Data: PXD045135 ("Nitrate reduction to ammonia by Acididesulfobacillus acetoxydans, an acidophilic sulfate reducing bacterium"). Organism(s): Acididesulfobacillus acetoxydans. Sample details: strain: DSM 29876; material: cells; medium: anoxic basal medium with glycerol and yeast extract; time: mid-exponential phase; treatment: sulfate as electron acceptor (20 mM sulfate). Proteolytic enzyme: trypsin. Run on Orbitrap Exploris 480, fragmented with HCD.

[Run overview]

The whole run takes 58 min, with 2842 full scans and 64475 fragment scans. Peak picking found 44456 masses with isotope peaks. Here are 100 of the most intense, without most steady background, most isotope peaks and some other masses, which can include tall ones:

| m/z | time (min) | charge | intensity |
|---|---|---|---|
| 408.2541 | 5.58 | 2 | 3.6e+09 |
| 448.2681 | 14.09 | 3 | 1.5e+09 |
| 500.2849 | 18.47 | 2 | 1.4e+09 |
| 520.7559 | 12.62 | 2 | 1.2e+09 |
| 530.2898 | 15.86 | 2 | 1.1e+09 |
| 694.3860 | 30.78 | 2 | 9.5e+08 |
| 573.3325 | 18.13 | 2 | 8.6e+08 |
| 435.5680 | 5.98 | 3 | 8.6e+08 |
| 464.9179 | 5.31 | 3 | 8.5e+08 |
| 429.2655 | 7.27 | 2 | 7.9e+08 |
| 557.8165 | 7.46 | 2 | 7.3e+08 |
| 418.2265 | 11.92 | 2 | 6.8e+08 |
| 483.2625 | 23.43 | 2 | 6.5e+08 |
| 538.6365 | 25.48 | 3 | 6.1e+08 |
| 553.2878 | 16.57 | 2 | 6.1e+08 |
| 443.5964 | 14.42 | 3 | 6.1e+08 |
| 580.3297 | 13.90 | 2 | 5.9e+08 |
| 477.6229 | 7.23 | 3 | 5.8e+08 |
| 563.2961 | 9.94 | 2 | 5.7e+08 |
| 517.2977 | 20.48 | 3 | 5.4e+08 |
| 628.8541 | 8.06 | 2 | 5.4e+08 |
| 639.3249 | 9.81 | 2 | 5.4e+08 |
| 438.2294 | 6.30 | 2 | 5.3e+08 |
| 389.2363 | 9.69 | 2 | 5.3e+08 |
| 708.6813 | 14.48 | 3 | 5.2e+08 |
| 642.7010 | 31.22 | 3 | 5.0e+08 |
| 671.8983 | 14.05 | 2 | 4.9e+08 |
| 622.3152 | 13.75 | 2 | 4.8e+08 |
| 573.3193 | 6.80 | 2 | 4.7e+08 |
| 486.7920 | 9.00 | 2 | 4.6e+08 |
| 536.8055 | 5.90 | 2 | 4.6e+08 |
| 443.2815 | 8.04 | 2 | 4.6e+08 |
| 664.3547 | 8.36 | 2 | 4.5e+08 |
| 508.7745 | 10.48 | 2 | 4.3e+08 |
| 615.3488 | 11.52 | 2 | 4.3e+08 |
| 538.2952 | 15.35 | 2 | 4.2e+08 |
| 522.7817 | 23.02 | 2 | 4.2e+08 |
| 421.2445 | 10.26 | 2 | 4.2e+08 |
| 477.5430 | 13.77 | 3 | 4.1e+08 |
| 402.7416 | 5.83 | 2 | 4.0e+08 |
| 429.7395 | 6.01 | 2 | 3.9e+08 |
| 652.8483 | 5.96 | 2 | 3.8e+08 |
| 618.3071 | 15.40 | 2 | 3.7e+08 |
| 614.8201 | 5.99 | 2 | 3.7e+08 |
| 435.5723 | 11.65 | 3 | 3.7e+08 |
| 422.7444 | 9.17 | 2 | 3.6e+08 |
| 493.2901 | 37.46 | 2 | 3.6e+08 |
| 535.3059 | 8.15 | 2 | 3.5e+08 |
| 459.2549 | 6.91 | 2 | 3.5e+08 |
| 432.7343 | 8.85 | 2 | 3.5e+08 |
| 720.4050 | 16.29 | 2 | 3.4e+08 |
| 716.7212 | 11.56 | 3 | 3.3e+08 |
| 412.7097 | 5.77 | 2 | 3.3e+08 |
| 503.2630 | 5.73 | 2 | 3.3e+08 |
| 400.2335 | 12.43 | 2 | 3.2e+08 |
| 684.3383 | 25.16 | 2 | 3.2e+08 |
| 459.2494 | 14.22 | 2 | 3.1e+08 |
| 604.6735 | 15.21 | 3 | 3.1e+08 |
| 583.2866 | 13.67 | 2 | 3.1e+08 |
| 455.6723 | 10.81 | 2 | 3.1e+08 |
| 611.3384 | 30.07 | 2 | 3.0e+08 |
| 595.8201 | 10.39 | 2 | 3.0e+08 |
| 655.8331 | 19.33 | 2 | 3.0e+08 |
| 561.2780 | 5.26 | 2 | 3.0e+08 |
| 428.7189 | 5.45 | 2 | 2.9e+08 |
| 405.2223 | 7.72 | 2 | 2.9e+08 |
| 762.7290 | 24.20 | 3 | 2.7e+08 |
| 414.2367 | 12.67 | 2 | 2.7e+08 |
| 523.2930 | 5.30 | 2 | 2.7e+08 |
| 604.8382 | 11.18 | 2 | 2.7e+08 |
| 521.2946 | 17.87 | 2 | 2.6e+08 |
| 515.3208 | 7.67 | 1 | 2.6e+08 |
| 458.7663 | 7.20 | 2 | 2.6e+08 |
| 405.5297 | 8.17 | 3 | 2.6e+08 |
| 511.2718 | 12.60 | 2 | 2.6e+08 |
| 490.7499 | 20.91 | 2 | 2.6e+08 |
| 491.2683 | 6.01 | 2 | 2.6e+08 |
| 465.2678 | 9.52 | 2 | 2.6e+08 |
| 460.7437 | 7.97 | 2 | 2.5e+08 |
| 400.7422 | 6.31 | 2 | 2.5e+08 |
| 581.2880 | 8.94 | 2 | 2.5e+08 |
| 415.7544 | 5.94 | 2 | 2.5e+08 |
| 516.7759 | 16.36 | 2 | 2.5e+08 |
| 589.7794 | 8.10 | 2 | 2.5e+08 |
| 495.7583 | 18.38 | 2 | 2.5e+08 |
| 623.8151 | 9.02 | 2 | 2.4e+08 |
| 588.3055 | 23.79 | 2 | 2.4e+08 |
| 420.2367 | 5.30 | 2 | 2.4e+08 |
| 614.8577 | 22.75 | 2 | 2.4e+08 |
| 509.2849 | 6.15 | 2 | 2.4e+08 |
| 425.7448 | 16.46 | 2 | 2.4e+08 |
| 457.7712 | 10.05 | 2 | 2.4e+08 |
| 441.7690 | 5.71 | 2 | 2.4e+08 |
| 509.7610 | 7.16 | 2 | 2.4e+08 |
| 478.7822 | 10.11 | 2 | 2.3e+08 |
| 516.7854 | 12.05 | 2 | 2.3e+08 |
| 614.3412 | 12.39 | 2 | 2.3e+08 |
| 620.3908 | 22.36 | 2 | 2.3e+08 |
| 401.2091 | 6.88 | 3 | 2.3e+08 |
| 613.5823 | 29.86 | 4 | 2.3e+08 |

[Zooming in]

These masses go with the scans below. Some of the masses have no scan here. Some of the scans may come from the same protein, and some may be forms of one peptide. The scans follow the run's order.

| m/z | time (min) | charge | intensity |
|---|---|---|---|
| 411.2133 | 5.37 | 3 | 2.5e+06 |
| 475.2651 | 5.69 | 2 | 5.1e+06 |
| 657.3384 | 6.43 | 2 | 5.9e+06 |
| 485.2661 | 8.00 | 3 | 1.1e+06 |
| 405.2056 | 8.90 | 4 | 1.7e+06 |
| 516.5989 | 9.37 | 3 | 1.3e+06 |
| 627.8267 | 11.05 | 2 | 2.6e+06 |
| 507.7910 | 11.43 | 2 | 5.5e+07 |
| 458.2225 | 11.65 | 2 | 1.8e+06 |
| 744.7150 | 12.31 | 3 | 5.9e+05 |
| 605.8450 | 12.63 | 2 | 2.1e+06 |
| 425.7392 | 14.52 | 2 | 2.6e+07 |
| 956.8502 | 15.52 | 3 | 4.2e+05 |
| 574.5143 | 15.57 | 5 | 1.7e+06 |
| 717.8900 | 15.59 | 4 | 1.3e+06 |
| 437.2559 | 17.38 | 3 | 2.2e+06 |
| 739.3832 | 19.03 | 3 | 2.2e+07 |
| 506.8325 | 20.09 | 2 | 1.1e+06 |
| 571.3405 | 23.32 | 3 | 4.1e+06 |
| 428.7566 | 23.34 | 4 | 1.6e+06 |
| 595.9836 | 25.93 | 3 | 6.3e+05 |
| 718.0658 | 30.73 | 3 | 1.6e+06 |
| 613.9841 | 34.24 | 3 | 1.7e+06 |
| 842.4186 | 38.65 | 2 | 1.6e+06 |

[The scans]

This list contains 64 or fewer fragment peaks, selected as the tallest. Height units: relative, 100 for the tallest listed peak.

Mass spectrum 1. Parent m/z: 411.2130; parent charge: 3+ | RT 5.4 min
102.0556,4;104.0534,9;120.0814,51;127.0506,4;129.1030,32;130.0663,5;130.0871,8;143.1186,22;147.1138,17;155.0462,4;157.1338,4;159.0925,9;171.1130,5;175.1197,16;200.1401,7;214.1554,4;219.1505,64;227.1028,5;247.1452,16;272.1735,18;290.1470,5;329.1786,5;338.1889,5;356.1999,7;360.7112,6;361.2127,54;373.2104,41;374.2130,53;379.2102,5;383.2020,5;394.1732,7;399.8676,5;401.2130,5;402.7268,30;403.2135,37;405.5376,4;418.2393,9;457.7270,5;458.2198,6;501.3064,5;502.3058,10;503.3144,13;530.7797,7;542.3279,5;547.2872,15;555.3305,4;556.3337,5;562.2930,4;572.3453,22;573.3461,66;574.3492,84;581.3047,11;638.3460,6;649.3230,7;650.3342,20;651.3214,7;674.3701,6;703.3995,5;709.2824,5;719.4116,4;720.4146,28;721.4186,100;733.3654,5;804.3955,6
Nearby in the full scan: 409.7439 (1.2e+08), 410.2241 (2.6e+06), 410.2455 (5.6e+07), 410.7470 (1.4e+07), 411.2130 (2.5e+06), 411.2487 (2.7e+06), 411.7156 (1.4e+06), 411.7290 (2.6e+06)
Shortlist:
  GNKQAWEKDR [90%]
Source protein: Phosphomethylpyrimidine synthase (DEACI_0775, A0A8S0Y1Z0)
Fragment assignments:
272.1735  a3
175.1197  y1
547.2872  y4
418.2393  y3
159.0925  imm. W
530.7797  y8^2
804.3955  y6
458.2198  y7-17^2
733.3654  y5
290.1470  y2
401.2130  y3-17
457.7270  y7-18^2
102.0556  imm. E
405.5376  parent-17^3
155.0462  b2-17
Further peaks fit a co-eluting peptide: VFAKPEK, 2+, precursor 409.74. Ions: y1 147.1138, b2 247.1452, y3 373.2104, y4 501.3064, y5 572.3453, y6 719.4116

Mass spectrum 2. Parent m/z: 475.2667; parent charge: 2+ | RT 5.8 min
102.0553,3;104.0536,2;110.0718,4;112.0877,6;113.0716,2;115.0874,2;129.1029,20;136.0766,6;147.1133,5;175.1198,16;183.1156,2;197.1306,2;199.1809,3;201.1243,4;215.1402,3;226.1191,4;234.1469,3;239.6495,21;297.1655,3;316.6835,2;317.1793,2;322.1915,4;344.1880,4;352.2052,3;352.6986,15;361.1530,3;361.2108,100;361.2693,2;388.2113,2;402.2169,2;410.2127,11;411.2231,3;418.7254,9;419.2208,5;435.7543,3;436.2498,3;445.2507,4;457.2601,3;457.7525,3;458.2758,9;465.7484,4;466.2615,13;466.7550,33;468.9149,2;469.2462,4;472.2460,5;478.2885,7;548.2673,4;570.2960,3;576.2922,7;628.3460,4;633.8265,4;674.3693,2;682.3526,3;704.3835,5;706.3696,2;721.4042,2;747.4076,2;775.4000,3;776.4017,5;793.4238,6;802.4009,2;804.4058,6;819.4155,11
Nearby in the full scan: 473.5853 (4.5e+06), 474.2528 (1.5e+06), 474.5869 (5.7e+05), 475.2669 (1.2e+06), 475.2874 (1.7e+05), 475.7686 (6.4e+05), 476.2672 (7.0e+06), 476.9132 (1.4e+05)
Shortlist:
  LDKDRFR [99%]
Source protein: Phosphoribosylaminoimidazole-succinocarboxamide synthase (purC, A0A8S0W7N9)
Fragment assignments:
361.2108  y5^2
466.7550  parent-17^2
175.1198  y1
352.6986  y5-17^2
466.2615  parent-18^2
819.4155  y6-17
410.2127  y6-17^2
418.7254  y6^2
478.2885  y3
576.2922  y4-17
112.0877  imm. R-17
472.2460  b4
704.3835  y5-17
322.1915  y2
201.1243  a2
628.3460  b5
775.4000  b6
352.2052  y5-18^2
297.1655  y4^2
721.4042  y5
388.2113  b6^2

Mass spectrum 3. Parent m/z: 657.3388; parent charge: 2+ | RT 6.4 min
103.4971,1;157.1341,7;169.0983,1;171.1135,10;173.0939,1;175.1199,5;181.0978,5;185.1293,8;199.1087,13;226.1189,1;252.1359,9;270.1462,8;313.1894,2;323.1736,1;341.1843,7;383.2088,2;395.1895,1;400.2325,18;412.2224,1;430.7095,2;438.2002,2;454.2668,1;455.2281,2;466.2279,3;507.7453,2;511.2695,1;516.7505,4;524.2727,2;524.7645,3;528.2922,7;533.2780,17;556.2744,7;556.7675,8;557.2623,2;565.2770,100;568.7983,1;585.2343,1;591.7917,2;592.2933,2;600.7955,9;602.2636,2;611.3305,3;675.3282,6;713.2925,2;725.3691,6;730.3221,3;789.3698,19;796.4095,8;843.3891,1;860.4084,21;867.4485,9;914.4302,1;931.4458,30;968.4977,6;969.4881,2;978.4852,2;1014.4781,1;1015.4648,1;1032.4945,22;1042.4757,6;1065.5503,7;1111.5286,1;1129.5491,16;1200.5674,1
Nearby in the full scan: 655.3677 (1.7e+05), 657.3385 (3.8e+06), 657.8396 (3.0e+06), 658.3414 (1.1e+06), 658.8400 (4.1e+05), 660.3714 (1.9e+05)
Shortlist:
  IAPTAANM[Oxidation]QPQR [99%]
Source protein: Nitroreductase TM1586 (DEACI_2483, A0A8S0W8W6)
Fragment assignments:
565.2770  y10^2
931.4458  y8
1032.4945  y9
860.4084  y7
789.3698  y6
400.2325  y3
533.2780  y10-64^2
1129.5491  y10
199.1087  int PT
171.1135  int PT-28
867.4485  y8-64
600.7955  y11^2
252.1359  int APT-18
796.4095  y7-64
556.7675  y10-17^2
270.1462  int APT
185.1293  b2
157.1341  a2
1065.5503  y10-64
528.2922  y4
556.2744  y10-18^2
341.1843  int APTA
675.3282  y5
968.4977  y9-64
725.3691  y6-64
181.0978  int PT-18
175.1199  y1
516.7505  y9^2
466.2279  y8^2
611.3305  y5-64
507.7453  y9-18^2
592.2933  y11-18^2 isotope
591.7917  y11-18^2
383.2088  y3-17
602.2636  int PTAANM[Oxidation]
455.2281  int PTAAN
430.7095  y7^2
1111.5286  y10-18
1014.4781  y9-18
395.1895  y6^2
1015.4648  y9-17
173.0939  int TA
226.1189  int QP
568.7983  y11-64^2
169.0983  int AP
511.2695  y4-17
454.2668  b5
843.3891  y7-17

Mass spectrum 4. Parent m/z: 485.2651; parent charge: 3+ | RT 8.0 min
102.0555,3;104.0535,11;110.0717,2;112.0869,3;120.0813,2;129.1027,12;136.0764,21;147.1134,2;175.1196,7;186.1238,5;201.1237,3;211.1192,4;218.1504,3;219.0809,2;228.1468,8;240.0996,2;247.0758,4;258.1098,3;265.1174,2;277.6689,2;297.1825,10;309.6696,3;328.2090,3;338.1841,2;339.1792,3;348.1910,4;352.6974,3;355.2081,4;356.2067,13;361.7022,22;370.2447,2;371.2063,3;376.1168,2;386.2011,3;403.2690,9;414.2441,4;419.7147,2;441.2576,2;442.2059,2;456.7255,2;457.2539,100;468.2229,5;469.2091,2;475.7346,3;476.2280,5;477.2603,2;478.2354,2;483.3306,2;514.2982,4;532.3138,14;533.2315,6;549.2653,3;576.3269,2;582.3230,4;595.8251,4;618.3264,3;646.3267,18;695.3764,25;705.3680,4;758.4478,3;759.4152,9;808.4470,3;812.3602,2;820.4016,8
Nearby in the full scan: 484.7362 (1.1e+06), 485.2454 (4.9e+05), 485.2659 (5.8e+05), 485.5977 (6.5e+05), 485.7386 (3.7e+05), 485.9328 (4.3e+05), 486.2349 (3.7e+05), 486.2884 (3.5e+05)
Shortlist:
  M[Oxidation]EKGALLYEGKAK [99%]
Source protein: Phosphoribosylaminoimidazole-succinocarboxamide synthase (purC, A0A8S0W7N9)
Fragment assignments:
695.3764  y6
136.0764  imm. Y
646.3267  b6
532.3138  y5
129.1027  y1-18
104.0535  imm. M
403.2690  y4
759.4152  b7
348.1910  y6^2
514.2982  y5-18
371.2063  b7-18^2
201.1237  y2-17
218.1504  y2
102.0555  imm. E
147.1134  y1
370.2447  int KGAL
478.2354  int YEGK

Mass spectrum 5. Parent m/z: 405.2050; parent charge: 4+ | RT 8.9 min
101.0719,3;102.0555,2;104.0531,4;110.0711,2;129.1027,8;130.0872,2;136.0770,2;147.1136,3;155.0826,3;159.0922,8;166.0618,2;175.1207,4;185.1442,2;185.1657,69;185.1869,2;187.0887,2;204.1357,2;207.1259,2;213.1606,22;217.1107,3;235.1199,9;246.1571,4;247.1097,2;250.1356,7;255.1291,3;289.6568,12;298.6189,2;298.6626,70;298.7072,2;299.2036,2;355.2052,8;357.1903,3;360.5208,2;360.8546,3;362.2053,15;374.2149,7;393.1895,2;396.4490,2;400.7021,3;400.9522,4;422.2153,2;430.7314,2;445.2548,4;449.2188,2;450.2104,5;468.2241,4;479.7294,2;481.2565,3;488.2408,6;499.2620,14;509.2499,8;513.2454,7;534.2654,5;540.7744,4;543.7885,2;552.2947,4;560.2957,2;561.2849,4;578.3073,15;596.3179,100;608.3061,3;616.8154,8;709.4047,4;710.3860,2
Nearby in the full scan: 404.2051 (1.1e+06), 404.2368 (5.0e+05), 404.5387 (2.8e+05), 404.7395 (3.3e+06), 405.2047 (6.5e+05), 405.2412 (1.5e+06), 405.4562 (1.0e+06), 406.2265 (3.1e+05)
Shortlist:
  QAWEKDRQMAQAR [99%]
Source protein: Phosphomethylpyrimidine synthase (DEACI_0775, A0A8S0Y1Z0)
Fragment assignments:
159.0922  imm. W
616.8154  y10^2
513.2454  b8-17^2
374.2149  y3
488.2408  y8^2
246.1571  y2
445.2548  y4
552.2947  y9^2
175.1207  y1
400.9522  parent-17^4
104.0531  imm. M
357.1903  y3-17
101.0719  a1
400.7021  parent-18^4
608.3061  y10-17^2
449.2188  b7-17^2
102.0555  imm. E
479.7294  y8-17^2
430.7314  y7^2
422.2153  y7-17^2

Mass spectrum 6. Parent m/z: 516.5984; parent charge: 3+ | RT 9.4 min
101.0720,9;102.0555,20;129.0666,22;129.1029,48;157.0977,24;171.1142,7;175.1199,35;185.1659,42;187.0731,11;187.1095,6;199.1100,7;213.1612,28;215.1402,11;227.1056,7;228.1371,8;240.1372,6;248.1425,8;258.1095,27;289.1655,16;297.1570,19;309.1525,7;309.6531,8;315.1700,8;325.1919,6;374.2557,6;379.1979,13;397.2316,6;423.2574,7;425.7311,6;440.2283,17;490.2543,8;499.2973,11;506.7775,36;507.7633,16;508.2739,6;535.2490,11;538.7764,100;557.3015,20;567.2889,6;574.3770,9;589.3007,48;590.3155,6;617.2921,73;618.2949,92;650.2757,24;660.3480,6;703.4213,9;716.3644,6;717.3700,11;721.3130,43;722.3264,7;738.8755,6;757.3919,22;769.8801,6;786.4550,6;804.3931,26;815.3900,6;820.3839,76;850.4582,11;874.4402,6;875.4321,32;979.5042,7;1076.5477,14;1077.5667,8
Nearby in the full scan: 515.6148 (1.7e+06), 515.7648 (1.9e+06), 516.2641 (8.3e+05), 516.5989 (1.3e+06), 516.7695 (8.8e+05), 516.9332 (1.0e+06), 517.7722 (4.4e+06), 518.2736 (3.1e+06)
Shortlist:
  AGEITPEM[Oxidation]ETVAKR [99%]
Source protein: Phosphomethylpyrimidine synthase (DEACI_0775, A0A8S0Y1Z0)
Fragment assignments:
538.7764  y9^2
589.3007  y10^2
506.7775  y9-64^2
175.1199  y1
258.1095  b3
129.0666  b2
557.3015  y10-64^2
102.0555  imm. E
1076.5477  y9
850.4582  y7
101.0720  a2
574.3770  y5
703.4213  y6
490.2543  y8^2
979.5042  y8
786.4550  y7-64
738.8755  y13^2
374.2557  y3
425.7311  y7^2
Further peaks fit a co-eluting peptide: GVASVPTEDR, 2+, precursor 515.76. Ions: b2 157.0977, b3 228.1371, b4 315.1700, y5 617.2921, y6 716.3644, y8 874.4402

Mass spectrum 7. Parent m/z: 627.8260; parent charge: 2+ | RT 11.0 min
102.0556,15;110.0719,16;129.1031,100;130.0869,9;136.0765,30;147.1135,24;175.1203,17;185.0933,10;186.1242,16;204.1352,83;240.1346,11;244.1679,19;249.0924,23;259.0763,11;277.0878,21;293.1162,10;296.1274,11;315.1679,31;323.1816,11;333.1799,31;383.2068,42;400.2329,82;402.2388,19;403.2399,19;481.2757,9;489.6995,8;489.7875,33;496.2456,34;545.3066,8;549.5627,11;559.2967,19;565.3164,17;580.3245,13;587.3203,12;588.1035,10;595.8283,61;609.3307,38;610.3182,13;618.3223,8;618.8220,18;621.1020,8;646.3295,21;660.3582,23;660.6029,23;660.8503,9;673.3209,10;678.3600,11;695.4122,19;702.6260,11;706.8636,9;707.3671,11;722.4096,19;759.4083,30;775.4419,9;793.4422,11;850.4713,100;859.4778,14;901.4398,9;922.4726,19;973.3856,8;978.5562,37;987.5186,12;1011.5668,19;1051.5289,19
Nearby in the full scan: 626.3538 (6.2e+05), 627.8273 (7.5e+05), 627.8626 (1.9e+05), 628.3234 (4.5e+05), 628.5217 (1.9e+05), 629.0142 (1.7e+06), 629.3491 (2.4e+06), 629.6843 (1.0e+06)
Relative to scan 4, this peptide measures about 199.14 Da lighter. The peaks in common include that scan's b6, b7 and y1. Shifted by that mass: that scan's y4 to 204.1352 (y2 here), y5 to 333.1799 (y3 here), y6 to 496.2456 (y4 here).
Shortlist:
  M[Oxidation]EKGALLYEGK [99%]
Source protein: Phosphoribosylaminoimidazole-succinocarboxamide synthase (purC, A0A8S0W7N9)
Fragment assignments:
850.4713  y8
129.1031  y1-18
204.1352  y2
595.8283  parent-64^2
609.3307  y5
978.5562  y9
496.2456  y4
489.7875  y9^2
333.1799  y3
315.1679  y3-18
759.4083  b7
136.0765  imm. Y
147.1135  y1
249.0924  a2
646.3295  b6
277.0878  b2
695.4122  b7-64
722.4096  y6
1051.5289  b9
922.4726  b8
618.8220  parent-18^2
186.1242  y2-18
102.0556  imm. E
987.5186  b9-64
793.4422  y7
259.0763  b2-18
293.1162  int YE
130.0869  y1-17
775.4419  y7-18
481.2757  y9-17^2
545.3066  y10-18^2

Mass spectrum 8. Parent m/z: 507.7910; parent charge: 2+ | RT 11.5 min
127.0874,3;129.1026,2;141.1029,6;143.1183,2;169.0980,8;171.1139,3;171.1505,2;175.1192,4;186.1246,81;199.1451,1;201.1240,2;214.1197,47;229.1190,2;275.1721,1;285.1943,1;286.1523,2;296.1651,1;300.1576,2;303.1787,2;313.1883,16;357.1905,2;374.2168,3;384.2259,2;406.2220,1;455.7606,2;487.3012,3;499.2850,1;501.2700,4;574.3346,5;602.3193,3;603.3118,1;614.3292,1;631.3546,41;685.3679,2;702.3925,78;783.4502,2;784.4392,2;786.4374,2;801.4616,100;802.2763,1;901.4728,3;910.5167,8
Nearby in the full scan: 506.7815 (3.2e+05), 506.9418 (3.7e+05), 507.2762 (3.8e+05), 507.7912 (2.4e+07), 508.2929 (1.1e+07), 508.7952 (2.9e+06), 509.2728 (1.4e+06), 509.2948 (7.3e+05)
Shortlist:
  NVVAGSLAQR [99%]
Source protein: Phosphoribosylaminoimidazole-succinocarboxamide synthase (purC, A0A8S0W7N9)
Fragment assignments:
801.4616  y8
186.1246  a2
702.3925  y7
214.1197  b2
631.3546  y6
313.1883  b3
574.3346  y5
175.1192  y1
374.2168  y3
171.1139  int VA
487.3012  y4
143.1183  int VA-28
685.3679  y7-17
286.1523  y2-17
784.4392  y8-17
201.1240  int SL
171.1505  int VV-28
384.2259  b4
783.4502  y8-18
303.1787  y2
357.1905  y3-17
285.1943  a3
199.1451  int VV
296.1651  b3-17
614.3292  y6-17
Further peaks fit a co-eluting peptide: IDALTPEQK, 2+, precursor 507.78. Ions: b2 229.1190, y2 275.1721, b3 300.1576, y4 501.2700, y5 602.3193, y7 786.4374, y8 901.4728

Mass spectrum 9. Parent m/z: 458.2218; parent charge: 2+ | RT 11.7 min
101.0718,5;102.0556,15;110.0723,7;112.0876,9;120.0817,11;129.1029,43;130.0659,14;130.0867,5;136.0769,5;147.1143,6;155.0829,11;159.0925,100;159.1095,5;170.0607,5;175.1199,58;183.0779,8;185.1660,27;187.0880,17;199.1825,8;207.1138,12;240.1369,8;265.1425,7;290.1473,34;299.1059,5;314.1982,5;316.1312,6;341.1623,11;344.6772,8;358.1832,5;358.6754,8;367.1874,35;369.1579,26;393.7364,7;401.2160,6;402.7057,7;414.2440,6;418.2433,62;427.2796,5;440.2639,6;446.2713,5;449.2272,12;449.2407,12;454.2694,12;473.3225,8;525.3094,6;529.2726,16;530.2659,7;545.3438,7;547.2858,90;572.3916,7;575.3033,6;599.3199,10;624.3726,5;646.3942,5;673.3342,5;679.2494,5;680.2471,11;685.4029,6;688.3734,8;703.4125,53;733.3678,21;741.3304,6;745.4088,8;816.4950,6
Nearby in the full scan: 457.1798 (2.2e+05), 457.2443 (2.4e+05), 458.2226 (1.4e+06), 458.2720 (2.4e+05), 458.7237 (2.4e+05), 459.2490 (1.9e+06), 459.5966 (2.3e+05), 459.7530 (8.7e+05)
Compared with scan 1, this peptide measures about 316.19 Da lighter. The peaks in common include that scan's y1, y2, y3, y4 and y5.
Shortlist:
  [Gln->pyro-Glu]-QAWEKDR [99%]
Source protein: Phosphomethylpyrimidine synthase (DEACI_0775, A0A8S0Y1Z0)
Fragment assignments:
159.0925  imm. W
547.2858  y4
418.2433  y3
175.1199  y1
367.1874  y5^2
290.1473  y2
369.1579  b3
733.3678  y5
529.2726  y4-18
102.0556  imm. E
341.1623  a3
155.0829  a2
112.0876  imm. R-17
358.6754  y5-17^2
183.0779  b2
402.7057  y6^2
265.1425  y4-18^2
741.3304  b6
316.1312  int WE
401.2160  y3-17
101.0718  imm. Q
358.1832  y5-18^2

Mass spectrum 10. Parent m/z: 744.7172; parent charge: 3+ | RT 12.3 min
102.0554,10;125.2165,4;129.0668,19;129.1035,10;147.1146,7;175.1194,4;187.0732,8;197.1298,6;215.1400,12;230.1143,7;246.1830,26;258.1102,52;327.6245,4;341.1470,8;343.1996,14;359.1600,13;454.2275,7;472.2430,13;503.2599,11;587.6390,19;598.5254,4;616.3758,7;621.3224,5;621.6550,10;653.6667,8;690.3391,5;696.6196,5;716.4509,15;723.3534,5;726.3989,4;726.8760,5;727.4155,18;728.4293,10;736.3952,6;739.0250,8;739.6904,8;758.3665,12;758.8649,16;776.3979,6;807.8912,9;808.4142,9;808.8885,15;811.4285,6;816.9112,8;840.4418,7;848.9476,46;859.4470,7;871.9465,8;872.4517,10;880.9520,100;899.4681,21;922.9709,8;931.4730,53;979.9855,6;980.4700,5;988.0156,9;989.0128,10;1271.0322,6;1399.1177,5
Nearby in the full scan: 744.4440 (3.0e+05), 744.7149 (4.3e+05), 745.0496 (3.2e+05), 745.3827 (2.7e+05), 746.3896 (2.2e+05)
Relative to scan 6, this peptide measures about 684.36 Da heavier. Recurring here: that scan's b2 and b3. Shifted by that mass, divided by the ion's charge: scan 6's y9^2 to 880.9520 (y15^2 here), y10^2 to 931.4730 (y16^2 here).
Shortlist:
  AGEITPEM[Oxidation]ETVAKRENVDVK [90%]
Source protein: Phosphomethylpyrimidine synthase (DEACI_0775, A0A8S0Y1Z0)
Fragment assignments:
880.9520  y15^2
931.4730  y16^2
258.1102  b3
848.9476  y15-64^2
246.1830  y2
129.0668  b2
343.1996  y3-18
472.2430  b5
215.1400  int IT
872.4517  y15-18^2 isotope
102.0554  imm. E
129.1035  y1-18
988.0156  y17^2
187.0732  int GE
871.9465  y15-18^2
922.9709  y16-17^2
230.1143  a3
147.1146  y1
197.1298  int IT-18

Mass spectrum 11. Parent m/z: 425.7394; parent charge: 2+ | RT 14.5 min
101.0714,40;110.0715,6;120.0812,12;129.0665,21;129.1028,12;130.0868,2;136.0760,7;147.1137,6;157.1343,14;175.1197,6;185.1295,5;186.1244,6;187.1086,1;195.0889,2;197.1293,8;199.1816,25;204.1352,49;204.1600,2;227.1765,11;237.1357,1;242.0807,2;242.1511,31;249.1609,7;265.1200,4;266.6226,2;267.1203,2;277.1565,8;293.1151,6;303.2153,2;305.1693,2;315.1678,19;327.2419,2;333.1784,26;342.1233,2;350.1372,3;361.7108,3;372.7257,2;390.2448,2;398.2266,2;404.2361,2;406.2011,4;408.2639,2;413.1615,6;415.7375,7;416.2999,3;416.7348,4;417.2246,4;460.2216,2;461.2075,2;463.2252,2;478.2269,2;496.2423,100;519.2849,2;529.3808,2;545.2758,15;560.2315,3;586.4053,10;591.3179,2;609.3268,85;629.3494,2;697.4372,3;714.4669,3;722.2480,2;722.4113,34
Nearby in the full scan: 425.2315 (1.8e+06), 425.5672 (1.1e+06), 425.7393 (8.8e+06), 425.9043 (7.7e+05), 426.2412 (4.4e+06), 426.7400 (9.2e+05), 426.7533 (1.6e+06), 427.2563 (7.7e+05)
Compared with scan 7, the neutral mass is about 404.17 Da lighter. Shared peaks include scan 7's y1, y2, y3, y4, y5 and y6. Moved by the same mass: scan 7's b6 to 242.1511 (b3 here).
Shortlist:
  GALLYEGK [99%]
Source protein: Phosphoribosylaminoimidazole-succinocarboxamide synthase (purC, A0A8S0W7N9)
Fragment assignments:
496.2423  y4
609.3268  y5
204.1352  y2
101.0714  a2
722.4113  y6
242.1511  b3
333.1784  y3
199.1816  int LL-28
129.0665  b2
315.1678  y3-18
157.1343  int AL-28
129.1028  y1-18
227.1765  int LL
277.1565  int LY
136.0760  imm. Y
249.1609  int LY-28
147.1137  y1
293.1151  int YE
186.1244  y2-18
185.1295  int AL
416.7348  parent-18^2
406.2011  int LYE
265.1200  int YE-28
417.2246  parent-17^2
350.1372  int YEG
361.7108  y6^2
130.0868  y1-17
591.3179  y5-18
519.2849  int LLYE
305.1693  y5^2
478.2269  y4-18
187.1086  y2-17
Further peaks fit a co-eluting peptide: HGM[Oxidation]AFQGLLKR, 3+, precursor 425.24. Ions: y1 175.1197, b2 195.0889, y2 303.2153, b3 342.1233, b4 413.1615, y3 416.2999, y4 529.3808, b5 560.2315, y5 586.4053, y6 714.4669

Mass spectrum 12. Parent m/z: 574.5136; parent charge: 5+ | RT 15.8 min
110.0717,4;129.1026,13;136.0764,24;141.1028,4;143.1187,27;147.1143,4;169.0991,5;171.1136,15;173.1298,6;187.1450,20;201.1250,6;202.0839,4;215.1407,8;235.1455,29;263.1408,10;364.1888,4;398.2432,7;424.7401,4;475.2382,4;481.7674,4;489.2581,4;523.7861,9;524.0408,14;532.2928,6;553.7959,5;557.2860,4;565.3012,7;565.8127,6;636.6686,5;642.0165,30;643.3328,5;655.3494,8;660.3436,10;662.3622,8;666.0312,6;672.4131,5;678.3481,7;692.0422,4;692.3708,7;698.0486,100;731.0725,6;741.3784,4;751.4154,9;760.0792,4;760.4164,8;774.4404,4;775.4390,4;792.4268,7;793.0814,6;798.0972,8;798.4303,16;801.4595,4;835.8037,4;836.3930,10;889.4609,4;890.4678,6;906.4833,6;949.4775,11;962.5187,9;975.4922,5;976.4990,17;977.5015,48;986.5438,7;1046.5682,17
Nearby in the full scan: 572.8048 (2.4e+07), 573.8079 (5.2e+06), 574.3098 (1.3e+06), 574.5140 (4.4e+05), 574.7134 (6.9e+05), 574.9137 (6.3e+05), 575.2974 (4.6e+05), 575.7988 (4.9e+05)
Shortlist:
  YVTLNSVPAPHRLPAEHGQEGAQLRK [90%]
Source protein: Acetyl-coenzyme A carboxylase carboxyl transferase subunit beta (accD, A0A8S0X670)
Fragment assignments:
698.0486  y19^3
642.0165  y17^3
235.1455  a2
136.0764  imm. Y
187.1450  int TL-28
1046.5682  y19^2
798.4303  y22^3 isotope
129.1026  y1-18
263.1408  b2
660.3436  b6-18
962.5187  y17^2
760.4164  y21^3 isotope
798.0972  y22^3
215.1407  int TL
986.5438  y9
678.3481  b6
173.1298  int VT-28
201.1250  int VT
731.0725  y20^3
672.4131  y6
169.0991  int PA
553.7959  y10-17^2
141.1028  int PA-28
364.1888  b3
760.0792  y21^3
202.0839  int NS
147.1143  y1
110.0717  imm. H
801.4595  y7

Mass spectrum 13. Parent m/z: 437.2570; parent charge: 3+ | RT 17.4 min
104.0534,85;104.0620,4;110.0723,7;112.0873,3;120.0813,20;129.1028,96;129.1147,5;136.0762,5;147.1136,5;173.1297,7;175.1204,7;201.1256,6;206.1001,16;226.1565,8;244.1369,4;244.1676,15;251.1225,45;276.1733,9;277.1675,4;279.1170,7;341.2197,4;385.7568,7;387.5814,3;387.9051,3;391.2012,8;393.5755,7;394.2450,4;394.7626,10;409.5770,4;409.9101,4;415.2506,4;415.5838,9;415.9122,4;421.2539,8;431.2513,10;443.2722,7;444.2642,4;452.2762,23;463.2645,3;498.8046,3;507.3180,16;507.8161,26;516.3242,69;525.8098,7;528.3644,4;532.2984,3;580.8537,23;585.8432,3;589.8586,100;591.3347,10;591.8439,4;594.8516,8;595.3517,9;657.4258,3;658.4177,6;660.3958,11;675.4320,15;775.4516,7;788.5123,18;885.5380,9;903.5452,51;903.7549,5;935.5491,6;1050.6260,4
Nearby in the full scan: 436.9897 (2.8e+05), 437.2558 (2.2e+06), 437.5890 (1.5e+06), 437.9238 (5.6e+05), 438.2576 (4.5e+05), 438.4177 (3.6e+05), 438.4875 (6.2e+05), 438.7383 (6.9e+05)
Shortlist:
  MFKDIFRKPK [99%]
Source protein: Acetyl-coenzyme A carboxylase carboxyl transferase subunit beta (accD, A0A8S0X670)
Fragment assignments:
589.8586  y9^2
129.1028  y1-18
104.0534  imm. M
516.3242  y8^2
903.5452  y7
251.1225  a2
507.8161  y8-17^2
452.2762  y7^2
580.8537  y9-18^2
120.0813  imm. F
788.5123  y6
507.3180  y8-18^2
675.4320  y5
244.1676  y2
431.2513  parent-18^3
394.7626  y6^2
885.5380  y7-18
276.1733  int FK
226.1565  y2-18
391.2012  int FKD
279.1170  b2
393.5755  y9^3
443.2722  y7-18^2
129.1147  imm. R
147.1136  y1
528.3644  y4
112.0873  imm. R-17

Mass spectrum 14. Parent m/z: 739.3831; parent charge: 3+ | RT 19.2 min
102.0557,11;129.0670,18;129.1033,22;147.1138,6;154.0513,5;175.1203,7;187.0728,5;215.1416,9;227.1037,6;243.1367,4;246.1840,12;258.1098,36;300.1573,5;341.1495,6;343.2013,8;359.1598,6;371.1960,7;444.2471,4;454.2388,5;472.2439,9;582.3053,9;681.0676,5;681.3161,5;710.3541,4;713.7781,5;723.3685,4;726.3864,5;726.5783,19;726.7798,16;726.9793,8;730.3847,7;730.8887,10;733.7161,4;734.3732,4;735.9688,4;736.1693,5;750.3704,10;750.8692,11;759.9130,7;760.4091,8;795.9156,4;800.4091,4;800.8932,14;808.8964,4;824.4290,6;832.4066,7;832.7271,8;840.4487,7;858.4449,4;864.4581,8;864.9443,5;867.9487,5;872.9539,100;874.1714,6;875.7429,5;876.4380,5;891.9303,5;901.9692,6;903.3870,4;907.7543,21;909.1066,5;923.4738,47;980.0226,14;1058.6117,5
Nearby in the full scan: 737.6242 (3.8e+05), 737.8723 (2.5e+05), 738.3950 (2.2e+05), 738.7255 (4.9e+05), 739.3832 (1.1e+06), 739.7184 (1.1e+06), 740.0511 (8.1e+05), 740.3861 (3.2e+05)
Compared with scan 10, the neutral mass is about 16.00 Da lighter. The peaks in common include that scan's b2, b3, b5, y1 and y2. Moved by the same mass, divided by the ion's charge: that scan's y15^2 to 872.9539, y16^2 to 923.4738, y17^2 to 980.0226.
Shortlist:
  AGEITPEMETVAKRENVDVK [90%]
Source protein: Phosphomethylpyrimidine synthase (DEACI_0775, A0A8S0Y1Z0)
Fragment assignments:
872.9539  y15^2
923.4738  y16^2
258.1098  b3
129.1033  y1-18
129.0670  b2
980.0226  y17^2
246.1840  y2
102.0557  imm. E
215.1416  int IT
472.2439  b5
760.4091  y13^2 isotope
343.2013  y3-18
759.9130  y13^2
371.1960  b4
227.1037  int PE
824.4290  y14^2
147.1138  y1
187.0728  int GE
300.1573  int GEI
1058.6117  y9
454.2388  b5-18
444.2471  a5
733.7161  parent-17^3
243.1367  int EI

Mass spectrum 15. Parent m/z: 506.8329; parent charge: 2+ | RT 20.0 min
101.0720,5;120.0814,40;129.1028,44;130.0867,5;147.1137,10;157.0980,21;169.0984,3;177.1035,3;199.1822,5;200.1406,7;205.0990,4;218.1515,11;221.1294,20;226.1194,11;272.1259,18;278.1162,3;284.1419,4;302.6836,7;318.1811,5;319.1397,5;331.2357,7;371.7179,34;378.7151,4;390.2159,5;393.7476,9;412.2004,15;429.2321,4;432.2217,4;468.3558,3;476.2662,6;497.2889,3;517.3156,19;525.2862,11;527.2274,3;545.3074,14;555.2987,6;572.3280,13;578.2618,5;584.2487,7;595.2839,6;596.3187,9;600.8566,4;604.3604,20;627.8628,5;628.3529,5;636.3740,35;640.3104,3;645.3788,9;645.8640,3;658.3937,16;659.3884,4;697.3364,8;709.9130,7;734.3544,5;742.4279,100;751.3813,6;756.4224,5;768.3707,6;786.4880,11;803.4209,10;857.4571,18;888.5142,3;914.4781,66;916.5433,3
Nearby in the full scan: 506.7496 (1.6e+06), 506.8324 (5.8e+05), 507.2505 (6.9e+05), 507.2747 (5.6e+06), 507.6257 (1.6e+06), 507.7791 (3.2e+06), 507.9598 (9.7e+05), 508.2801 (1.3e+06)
Shortlist:
  LLKILEAGR [90%]
Source protein: Nitroreductase TM1586 (DEACI_2483, A0A8S0W8W6)
Fragment assignments:
658.3937  y6
545.3074  y5
786.4880  y7
393.7476  y7^2
199.1822  a2
432.2217  y4
468.3558  b4

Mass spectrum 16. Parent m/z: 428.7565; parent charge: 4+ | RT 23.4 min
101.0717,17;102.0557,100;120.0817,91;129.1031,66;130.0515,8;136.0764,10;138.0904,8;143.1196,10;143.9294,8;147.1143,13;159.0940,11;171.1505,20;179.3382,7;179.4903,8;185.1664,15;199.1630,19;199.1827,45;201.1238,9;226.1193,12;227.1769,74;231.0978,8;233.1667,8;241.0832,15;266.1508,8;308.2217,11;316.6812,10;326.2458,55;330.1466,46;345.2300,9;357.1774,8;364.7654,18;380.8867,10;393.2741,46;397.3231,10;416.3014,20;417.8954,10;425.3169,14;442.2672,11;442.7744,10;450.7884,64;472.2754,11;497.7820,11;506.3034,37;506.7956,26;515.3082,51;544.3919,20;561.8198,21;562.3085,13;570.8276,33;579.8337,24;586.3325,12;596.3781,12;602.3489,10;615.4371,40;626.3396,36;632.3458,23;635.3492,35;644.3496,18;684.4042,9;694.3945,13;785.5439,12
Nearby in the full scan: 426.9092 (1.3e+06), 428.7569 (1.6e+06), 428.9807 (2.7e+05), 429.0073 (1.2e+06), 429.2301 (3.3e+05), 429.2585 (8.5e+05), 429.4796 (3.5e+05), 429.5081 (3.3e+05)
Shortlist:
  LLVVEEEDGLAKLRK [99%]
Source protein: Nitroreductase TM1586 (DEACI_2483, A0A8S0W8W6)
Fragment assignments:
102.0557  imm. E
227.1769  b2
129.1031  y1-18
450.7884  y8^2
326.2458  b3
515.3082  y9^2
393.2741  y7^2
199.1827  a2
615.4371  y5
506.3034  y9-18^2
635.3492  y11-18^2
570.8276  y10-18^2
506.7956  y9-17^2
579.8337  y10^2
416.3014  y3
544.3919  y4
364.7654  y6^2
644.3496  y11^2
425.3169  b4
147.1143  y1
785.5439  y7
442.2672  y8-17^2
308.2217  y5^2
397.3231  a4
357.1774  int DGLA

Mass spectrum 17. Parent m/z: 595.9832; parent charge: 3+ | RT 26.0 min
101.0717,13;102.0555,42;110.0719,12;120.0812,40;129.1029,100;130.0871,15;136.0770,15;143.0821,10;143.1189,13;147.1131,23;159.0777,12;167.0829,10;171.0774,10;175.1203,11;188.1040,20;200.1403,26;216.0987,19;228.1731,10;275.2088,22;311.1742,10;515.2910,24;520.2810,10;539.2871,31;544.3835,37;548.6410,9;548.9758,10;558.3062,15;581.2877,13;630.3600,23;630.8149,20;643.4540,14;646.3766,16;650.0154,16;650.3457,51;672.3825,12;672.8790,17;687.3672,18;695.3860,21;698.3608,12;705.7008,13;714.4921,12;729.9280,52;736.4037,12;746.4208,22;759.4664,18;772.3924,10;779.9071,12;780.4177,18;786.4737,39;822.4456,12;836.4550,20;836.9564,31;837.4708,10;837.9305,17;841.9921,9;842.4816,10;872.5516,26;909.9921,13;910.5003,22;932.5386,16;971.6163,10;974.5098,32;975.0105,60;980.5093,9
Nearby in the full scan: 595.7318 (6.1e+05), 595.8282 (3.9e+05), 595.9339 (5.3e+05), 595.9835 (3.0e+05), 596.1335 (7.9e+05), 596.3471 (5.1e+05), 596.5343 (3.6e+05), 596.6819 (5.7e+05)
Shortlist:
  NIDGQISLSLDPEKTR [65%]
  DAQQGVELARQWSAVK [10%]
Source protein: Phosphomethylpyrimidine synthase (DEACI_0775, A0A8S0Y1Z0), if the peptide is right
Fragment assignments (first sequence):
102.0555  imm. E
836.9564  y15^2 isotope
200.1403  a2
515.2910  y4-18
630.3600  y5
836.4550  y15^2
101.0717  imm. Q
779.9071  y14^2
175.1203  y1

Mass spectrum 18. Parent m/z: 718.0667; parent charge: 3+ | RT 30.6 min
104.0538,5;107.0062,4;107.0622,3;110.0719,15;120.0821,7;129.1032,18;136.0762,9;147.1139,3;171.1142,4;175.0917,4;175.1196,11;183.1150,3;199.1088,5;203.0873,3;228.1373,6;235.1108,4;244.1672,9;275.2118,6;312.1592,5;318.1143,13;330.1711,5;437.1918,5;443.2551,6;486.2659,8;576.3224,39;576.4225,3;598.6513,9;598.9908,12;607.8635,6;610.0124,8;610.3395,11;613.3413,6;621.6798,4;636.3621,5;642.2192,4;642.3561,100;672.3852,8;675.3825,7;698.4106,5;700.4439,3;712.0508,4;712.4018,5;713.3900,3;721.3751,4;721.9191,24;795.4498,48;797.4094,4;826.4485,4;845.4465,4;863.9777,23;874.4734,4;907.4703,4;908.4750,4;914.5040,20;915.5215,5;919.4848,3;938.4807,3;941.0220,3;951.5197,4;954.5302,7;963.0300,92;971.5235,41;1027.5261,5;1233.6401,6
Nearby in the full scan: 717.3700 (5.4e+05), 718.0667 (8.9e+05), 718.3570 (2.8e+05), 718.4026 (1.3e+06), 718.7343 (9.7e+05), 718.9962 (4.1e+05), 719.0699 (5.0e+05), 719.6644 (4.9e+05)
Shortlist:
  AGVPTHFVELLGERQMLVR [90%]
Source protein: Phosphoribosylaminoimidazole-succinocarboxamide synthase (purC, A0A8S0W7N9)
Fragment assignments:
642.3561  y16^3
963.0300  y16^2
795.4498  y13^2
971.5235  y8-17
721.9191  y12^2
863.9777  y14^2
914.5040  y15^2
110.0719  imm. H
175.1196  y1
672.3852  y11^2
486.2659  y8-17^2
675.3825  y17^3
120.0821  imm. F
954.5302  y16-17^2
228.1373  b3
607.8635  y10^2
104.0538  imm. M
712.4018  parent-17^3
199.1088  int PT
874.4734  b16-18^2
712.0508  parent-18^3
171.1142  int LG
713.3900  y12-17^2
938.4807  b9

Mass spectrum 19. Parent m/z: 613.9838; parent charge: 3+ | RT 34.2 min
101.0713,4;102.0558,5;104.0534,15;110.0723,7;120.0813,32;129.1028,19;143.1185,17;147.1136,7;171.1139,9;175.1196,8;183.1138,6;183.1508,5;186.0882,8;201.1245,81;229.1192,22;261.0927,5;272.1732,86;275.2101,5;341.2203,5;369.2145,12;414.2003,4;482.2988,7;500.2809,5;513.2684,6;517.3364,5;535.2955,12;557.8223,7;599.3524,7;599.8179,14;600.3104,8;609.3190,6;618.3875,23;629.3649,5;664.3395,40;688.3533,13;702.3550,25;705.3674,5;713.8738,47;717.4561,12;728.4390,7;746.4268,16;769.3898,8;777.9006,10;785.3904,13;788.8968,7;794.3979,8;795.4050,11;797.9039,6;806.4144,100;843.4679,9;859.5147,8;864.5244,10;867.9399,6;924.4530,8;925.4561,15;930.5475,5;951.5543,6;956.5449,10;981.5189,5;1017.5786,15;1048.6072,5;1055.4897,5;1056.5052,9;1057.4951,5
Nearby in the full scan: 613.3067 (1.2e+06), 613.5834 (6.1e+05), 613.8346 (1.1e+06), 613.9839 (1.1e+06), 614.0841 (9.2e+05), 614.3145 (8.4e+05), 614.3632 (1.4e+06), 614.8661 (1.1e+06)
Shortlist:
  DLGQVEEAYLEVYRR [99%]
Source protein: Phosphoribosylaminoimidazole-succinocarboxamide synthase (purC, A0A8S0W7N9)
Fragment assignments:
806.4144  y13^2
201.1245  a2
713.8738  y11^2
664.3395  y10^2
229.1192  b2
143.1185  int LG-28
599.8179  y9^2
535.2955  y8^2
777.9006  y12^2
171.1139  int LG
186.0882  int GQ
175.1196  y1
769.3898  y12-17^2
797.9039  y13-17^2
513.2684  b5
705.3674  y5-17
102.0558  imm. E
981.5189  y7-17
414.2003  b4
101.0713  imm. Q
Further peaks fit a co-eluting peptide: LPSALFVIDPR, 2+, precursor 614.36. Ions: y2 272.1732, b4 369.2145, b5 482.2988, y5 599.3524, b6 629.3649, b7 728.4390, y6 746.4268, y8 930.5475, b9 956.5449, y9 1017.5786

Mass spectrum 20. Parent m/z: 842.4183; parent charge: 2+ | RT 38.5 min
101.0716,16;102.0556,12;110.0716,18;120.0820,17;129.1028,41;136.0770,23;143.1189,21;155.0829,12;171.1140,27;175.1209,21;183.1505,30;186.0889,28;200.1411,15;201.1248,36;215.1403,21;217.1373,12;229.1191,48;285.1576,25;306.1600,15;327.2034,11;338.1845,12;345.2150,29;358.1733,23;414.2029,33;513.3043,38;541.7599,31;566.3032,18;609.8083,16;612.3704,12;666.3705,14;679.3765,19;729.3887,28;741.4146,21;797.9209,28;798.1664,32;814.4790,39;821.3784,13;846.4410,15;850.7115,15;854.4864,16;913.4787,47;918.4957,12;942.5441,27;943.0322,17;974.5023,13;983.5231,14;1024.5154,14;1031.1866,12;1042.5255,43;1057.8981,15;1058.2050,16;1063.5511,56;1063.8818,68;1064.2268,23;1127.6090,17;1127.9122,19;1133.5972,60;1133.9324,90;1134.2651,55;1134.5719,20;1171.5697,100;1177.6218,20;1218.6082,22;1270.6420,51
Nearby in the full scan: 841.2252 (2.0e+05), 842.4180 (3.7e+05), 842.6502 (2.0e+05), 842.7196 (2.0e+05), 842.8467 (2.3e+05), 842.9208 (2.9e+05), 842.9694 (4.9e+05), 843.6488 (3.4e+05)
Relative to scan 19, this peptide measures about 156.11 Da lighter. The peaks in common include scan 19's b2, b4 and y1.
Shortlist:
  DLGQVEEAYLEVYR [99%]
Source protein: Phosphoribosylaminoimidazole-succinocarboxamide synthase (purC, A0A8S0W7N9)
Fragment assignments:
1171.5697  y9
1270.6420  y10
229.1191  b2
913.4787  y7
1042.5255  y8
201.1248  a2
414.2029  b4
285.1576  int GQV
136.0770  imm. Y
175.1209  y1
679.3765  y5
566.3032  y4
101.0716  imm. Q
1024.5154  y8-18
338.1845  y2
102.0556  imm. E

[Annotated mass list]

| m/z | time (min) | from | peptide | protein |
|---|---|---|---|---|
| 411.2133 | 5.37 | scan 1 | GNKQAWEKDR | Phosphomethylpyrimidine synthase (A0A8S0Y1Z0) |
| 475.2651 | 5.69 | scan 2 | LDKDRFR | purC |
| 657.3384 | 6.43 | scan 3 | IAPTAANM[Oxidation]QPQR | Nitroreductase TM1586 (A0A8S0W8W6) |
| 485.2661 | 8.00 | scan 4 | M[Oxidation]EKGALLYEGKAK | purC |
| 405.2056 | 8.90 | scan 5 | QAWEKDRQMAQAR | Phosphomethylpyrimidine synthase (A0A8S0Y1Z0) |
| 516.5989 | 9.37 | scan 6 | AGEITPEM[Oxidation]ETVAKR | Phosphomethylpyrimidine synthase (A0A8S0Y1Z0) |
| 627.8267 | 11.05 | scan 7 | M[Oxidation]EKGALLYEGK | purC |
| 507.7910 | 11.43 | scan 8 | NVVAGSLAQR | purC |
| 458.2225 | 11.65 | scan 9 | [Gln->pyro-Glu]-QAWEKDR | Phosphomethylpyrimidine synthase (A0A8S0Y1Z0) |
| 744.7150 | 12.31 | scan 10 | AGEITPEM[Oxidation]ETVAKRENVDVK | Phosphomethylpyrimidine synthase (A0A8S0Y1Z0) |
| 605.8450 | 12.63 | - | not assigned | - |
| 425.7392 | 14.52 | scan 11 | GALLYEGK | purC |
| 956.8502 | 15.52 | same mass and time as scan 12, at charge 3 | YVTLNSVPAPHRLPAEHGQEGAQLRK | accD |
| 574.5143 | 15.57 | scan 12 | YVTLNSVPAPHRLPAEHGQEGAQLRK | accD |
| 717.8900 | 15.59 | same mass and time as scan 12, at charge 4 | YVTLNSVPAPHRLPAEHGQEGAQLRK | accD |
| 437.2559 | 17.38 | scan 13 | MFKDIFRKPK | accD |
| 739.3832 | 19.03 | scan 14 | AGEITPEMETVAKRENVDVK | Phosphomethylpyrimidine synthase (A0A8S0Y1Z0) |
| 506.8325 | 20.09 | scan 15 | LLKILEAGR | Nitroreductase TM1586 (A0A8S0W8W6) |
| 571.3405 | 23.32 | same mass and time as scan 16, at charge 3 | LLVVEEEDGLAKLRK | Nitroreductase TM1586 (A0A8S0W8W6) |
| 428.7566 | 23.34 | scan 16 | LLVVEEEDGLAKLRK | Nitroreductase TM1586 (A0A8S0W8W6) |
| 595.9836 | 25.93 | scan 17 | NIDGQISLSLDPEKTR (uncertain) | Phosphomethylpyrimidine synthase (A0A8S0Y1Z0), if the peptide is right |
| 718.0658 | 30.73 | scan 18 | AGVPTHFVELLGERQMLVR | purC |
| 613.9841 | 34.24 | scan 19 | DLGQVEEAYLEVYRR | purC |
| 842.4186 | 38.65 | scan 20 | DLGQVEEAYLEVYR | purC |

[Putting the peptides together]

- Scans 1, 5, 6, 9, 10 and 14: 5 peptides of Phosphomethylpyrimidine synthase (DEACI_0775, A0A8S0Y1Z0). These scans cover residues 12-31 and 364-379 of its 429 residues. Scan 17 may belong here too.
- Scans 2, 4, 7, 8, 11, 18, 19 and 20: 8 peptides of Phosphoribosylaminoimidazole-succinocarboxamide synthase (purC, A0A8S0W7N9). These scans cover residues 1-13, 64-82, 95-104, 209-215 and 217-231 of its 238 residues.
- Scans 3, 15 and 16: 3 peptides of Nitroreductase TM1586 (DEACI_2483, A0A8S0W8W6). These scans cover residues 26-61 of its 174 residues.
- Scans 12 and 13: 2 peptides of Acetyl-coenzyme A carboxylase carboxyl transferase subunit beta (accD, A0A8S0X670). These scans cover residues 1-36 of its 305 residues.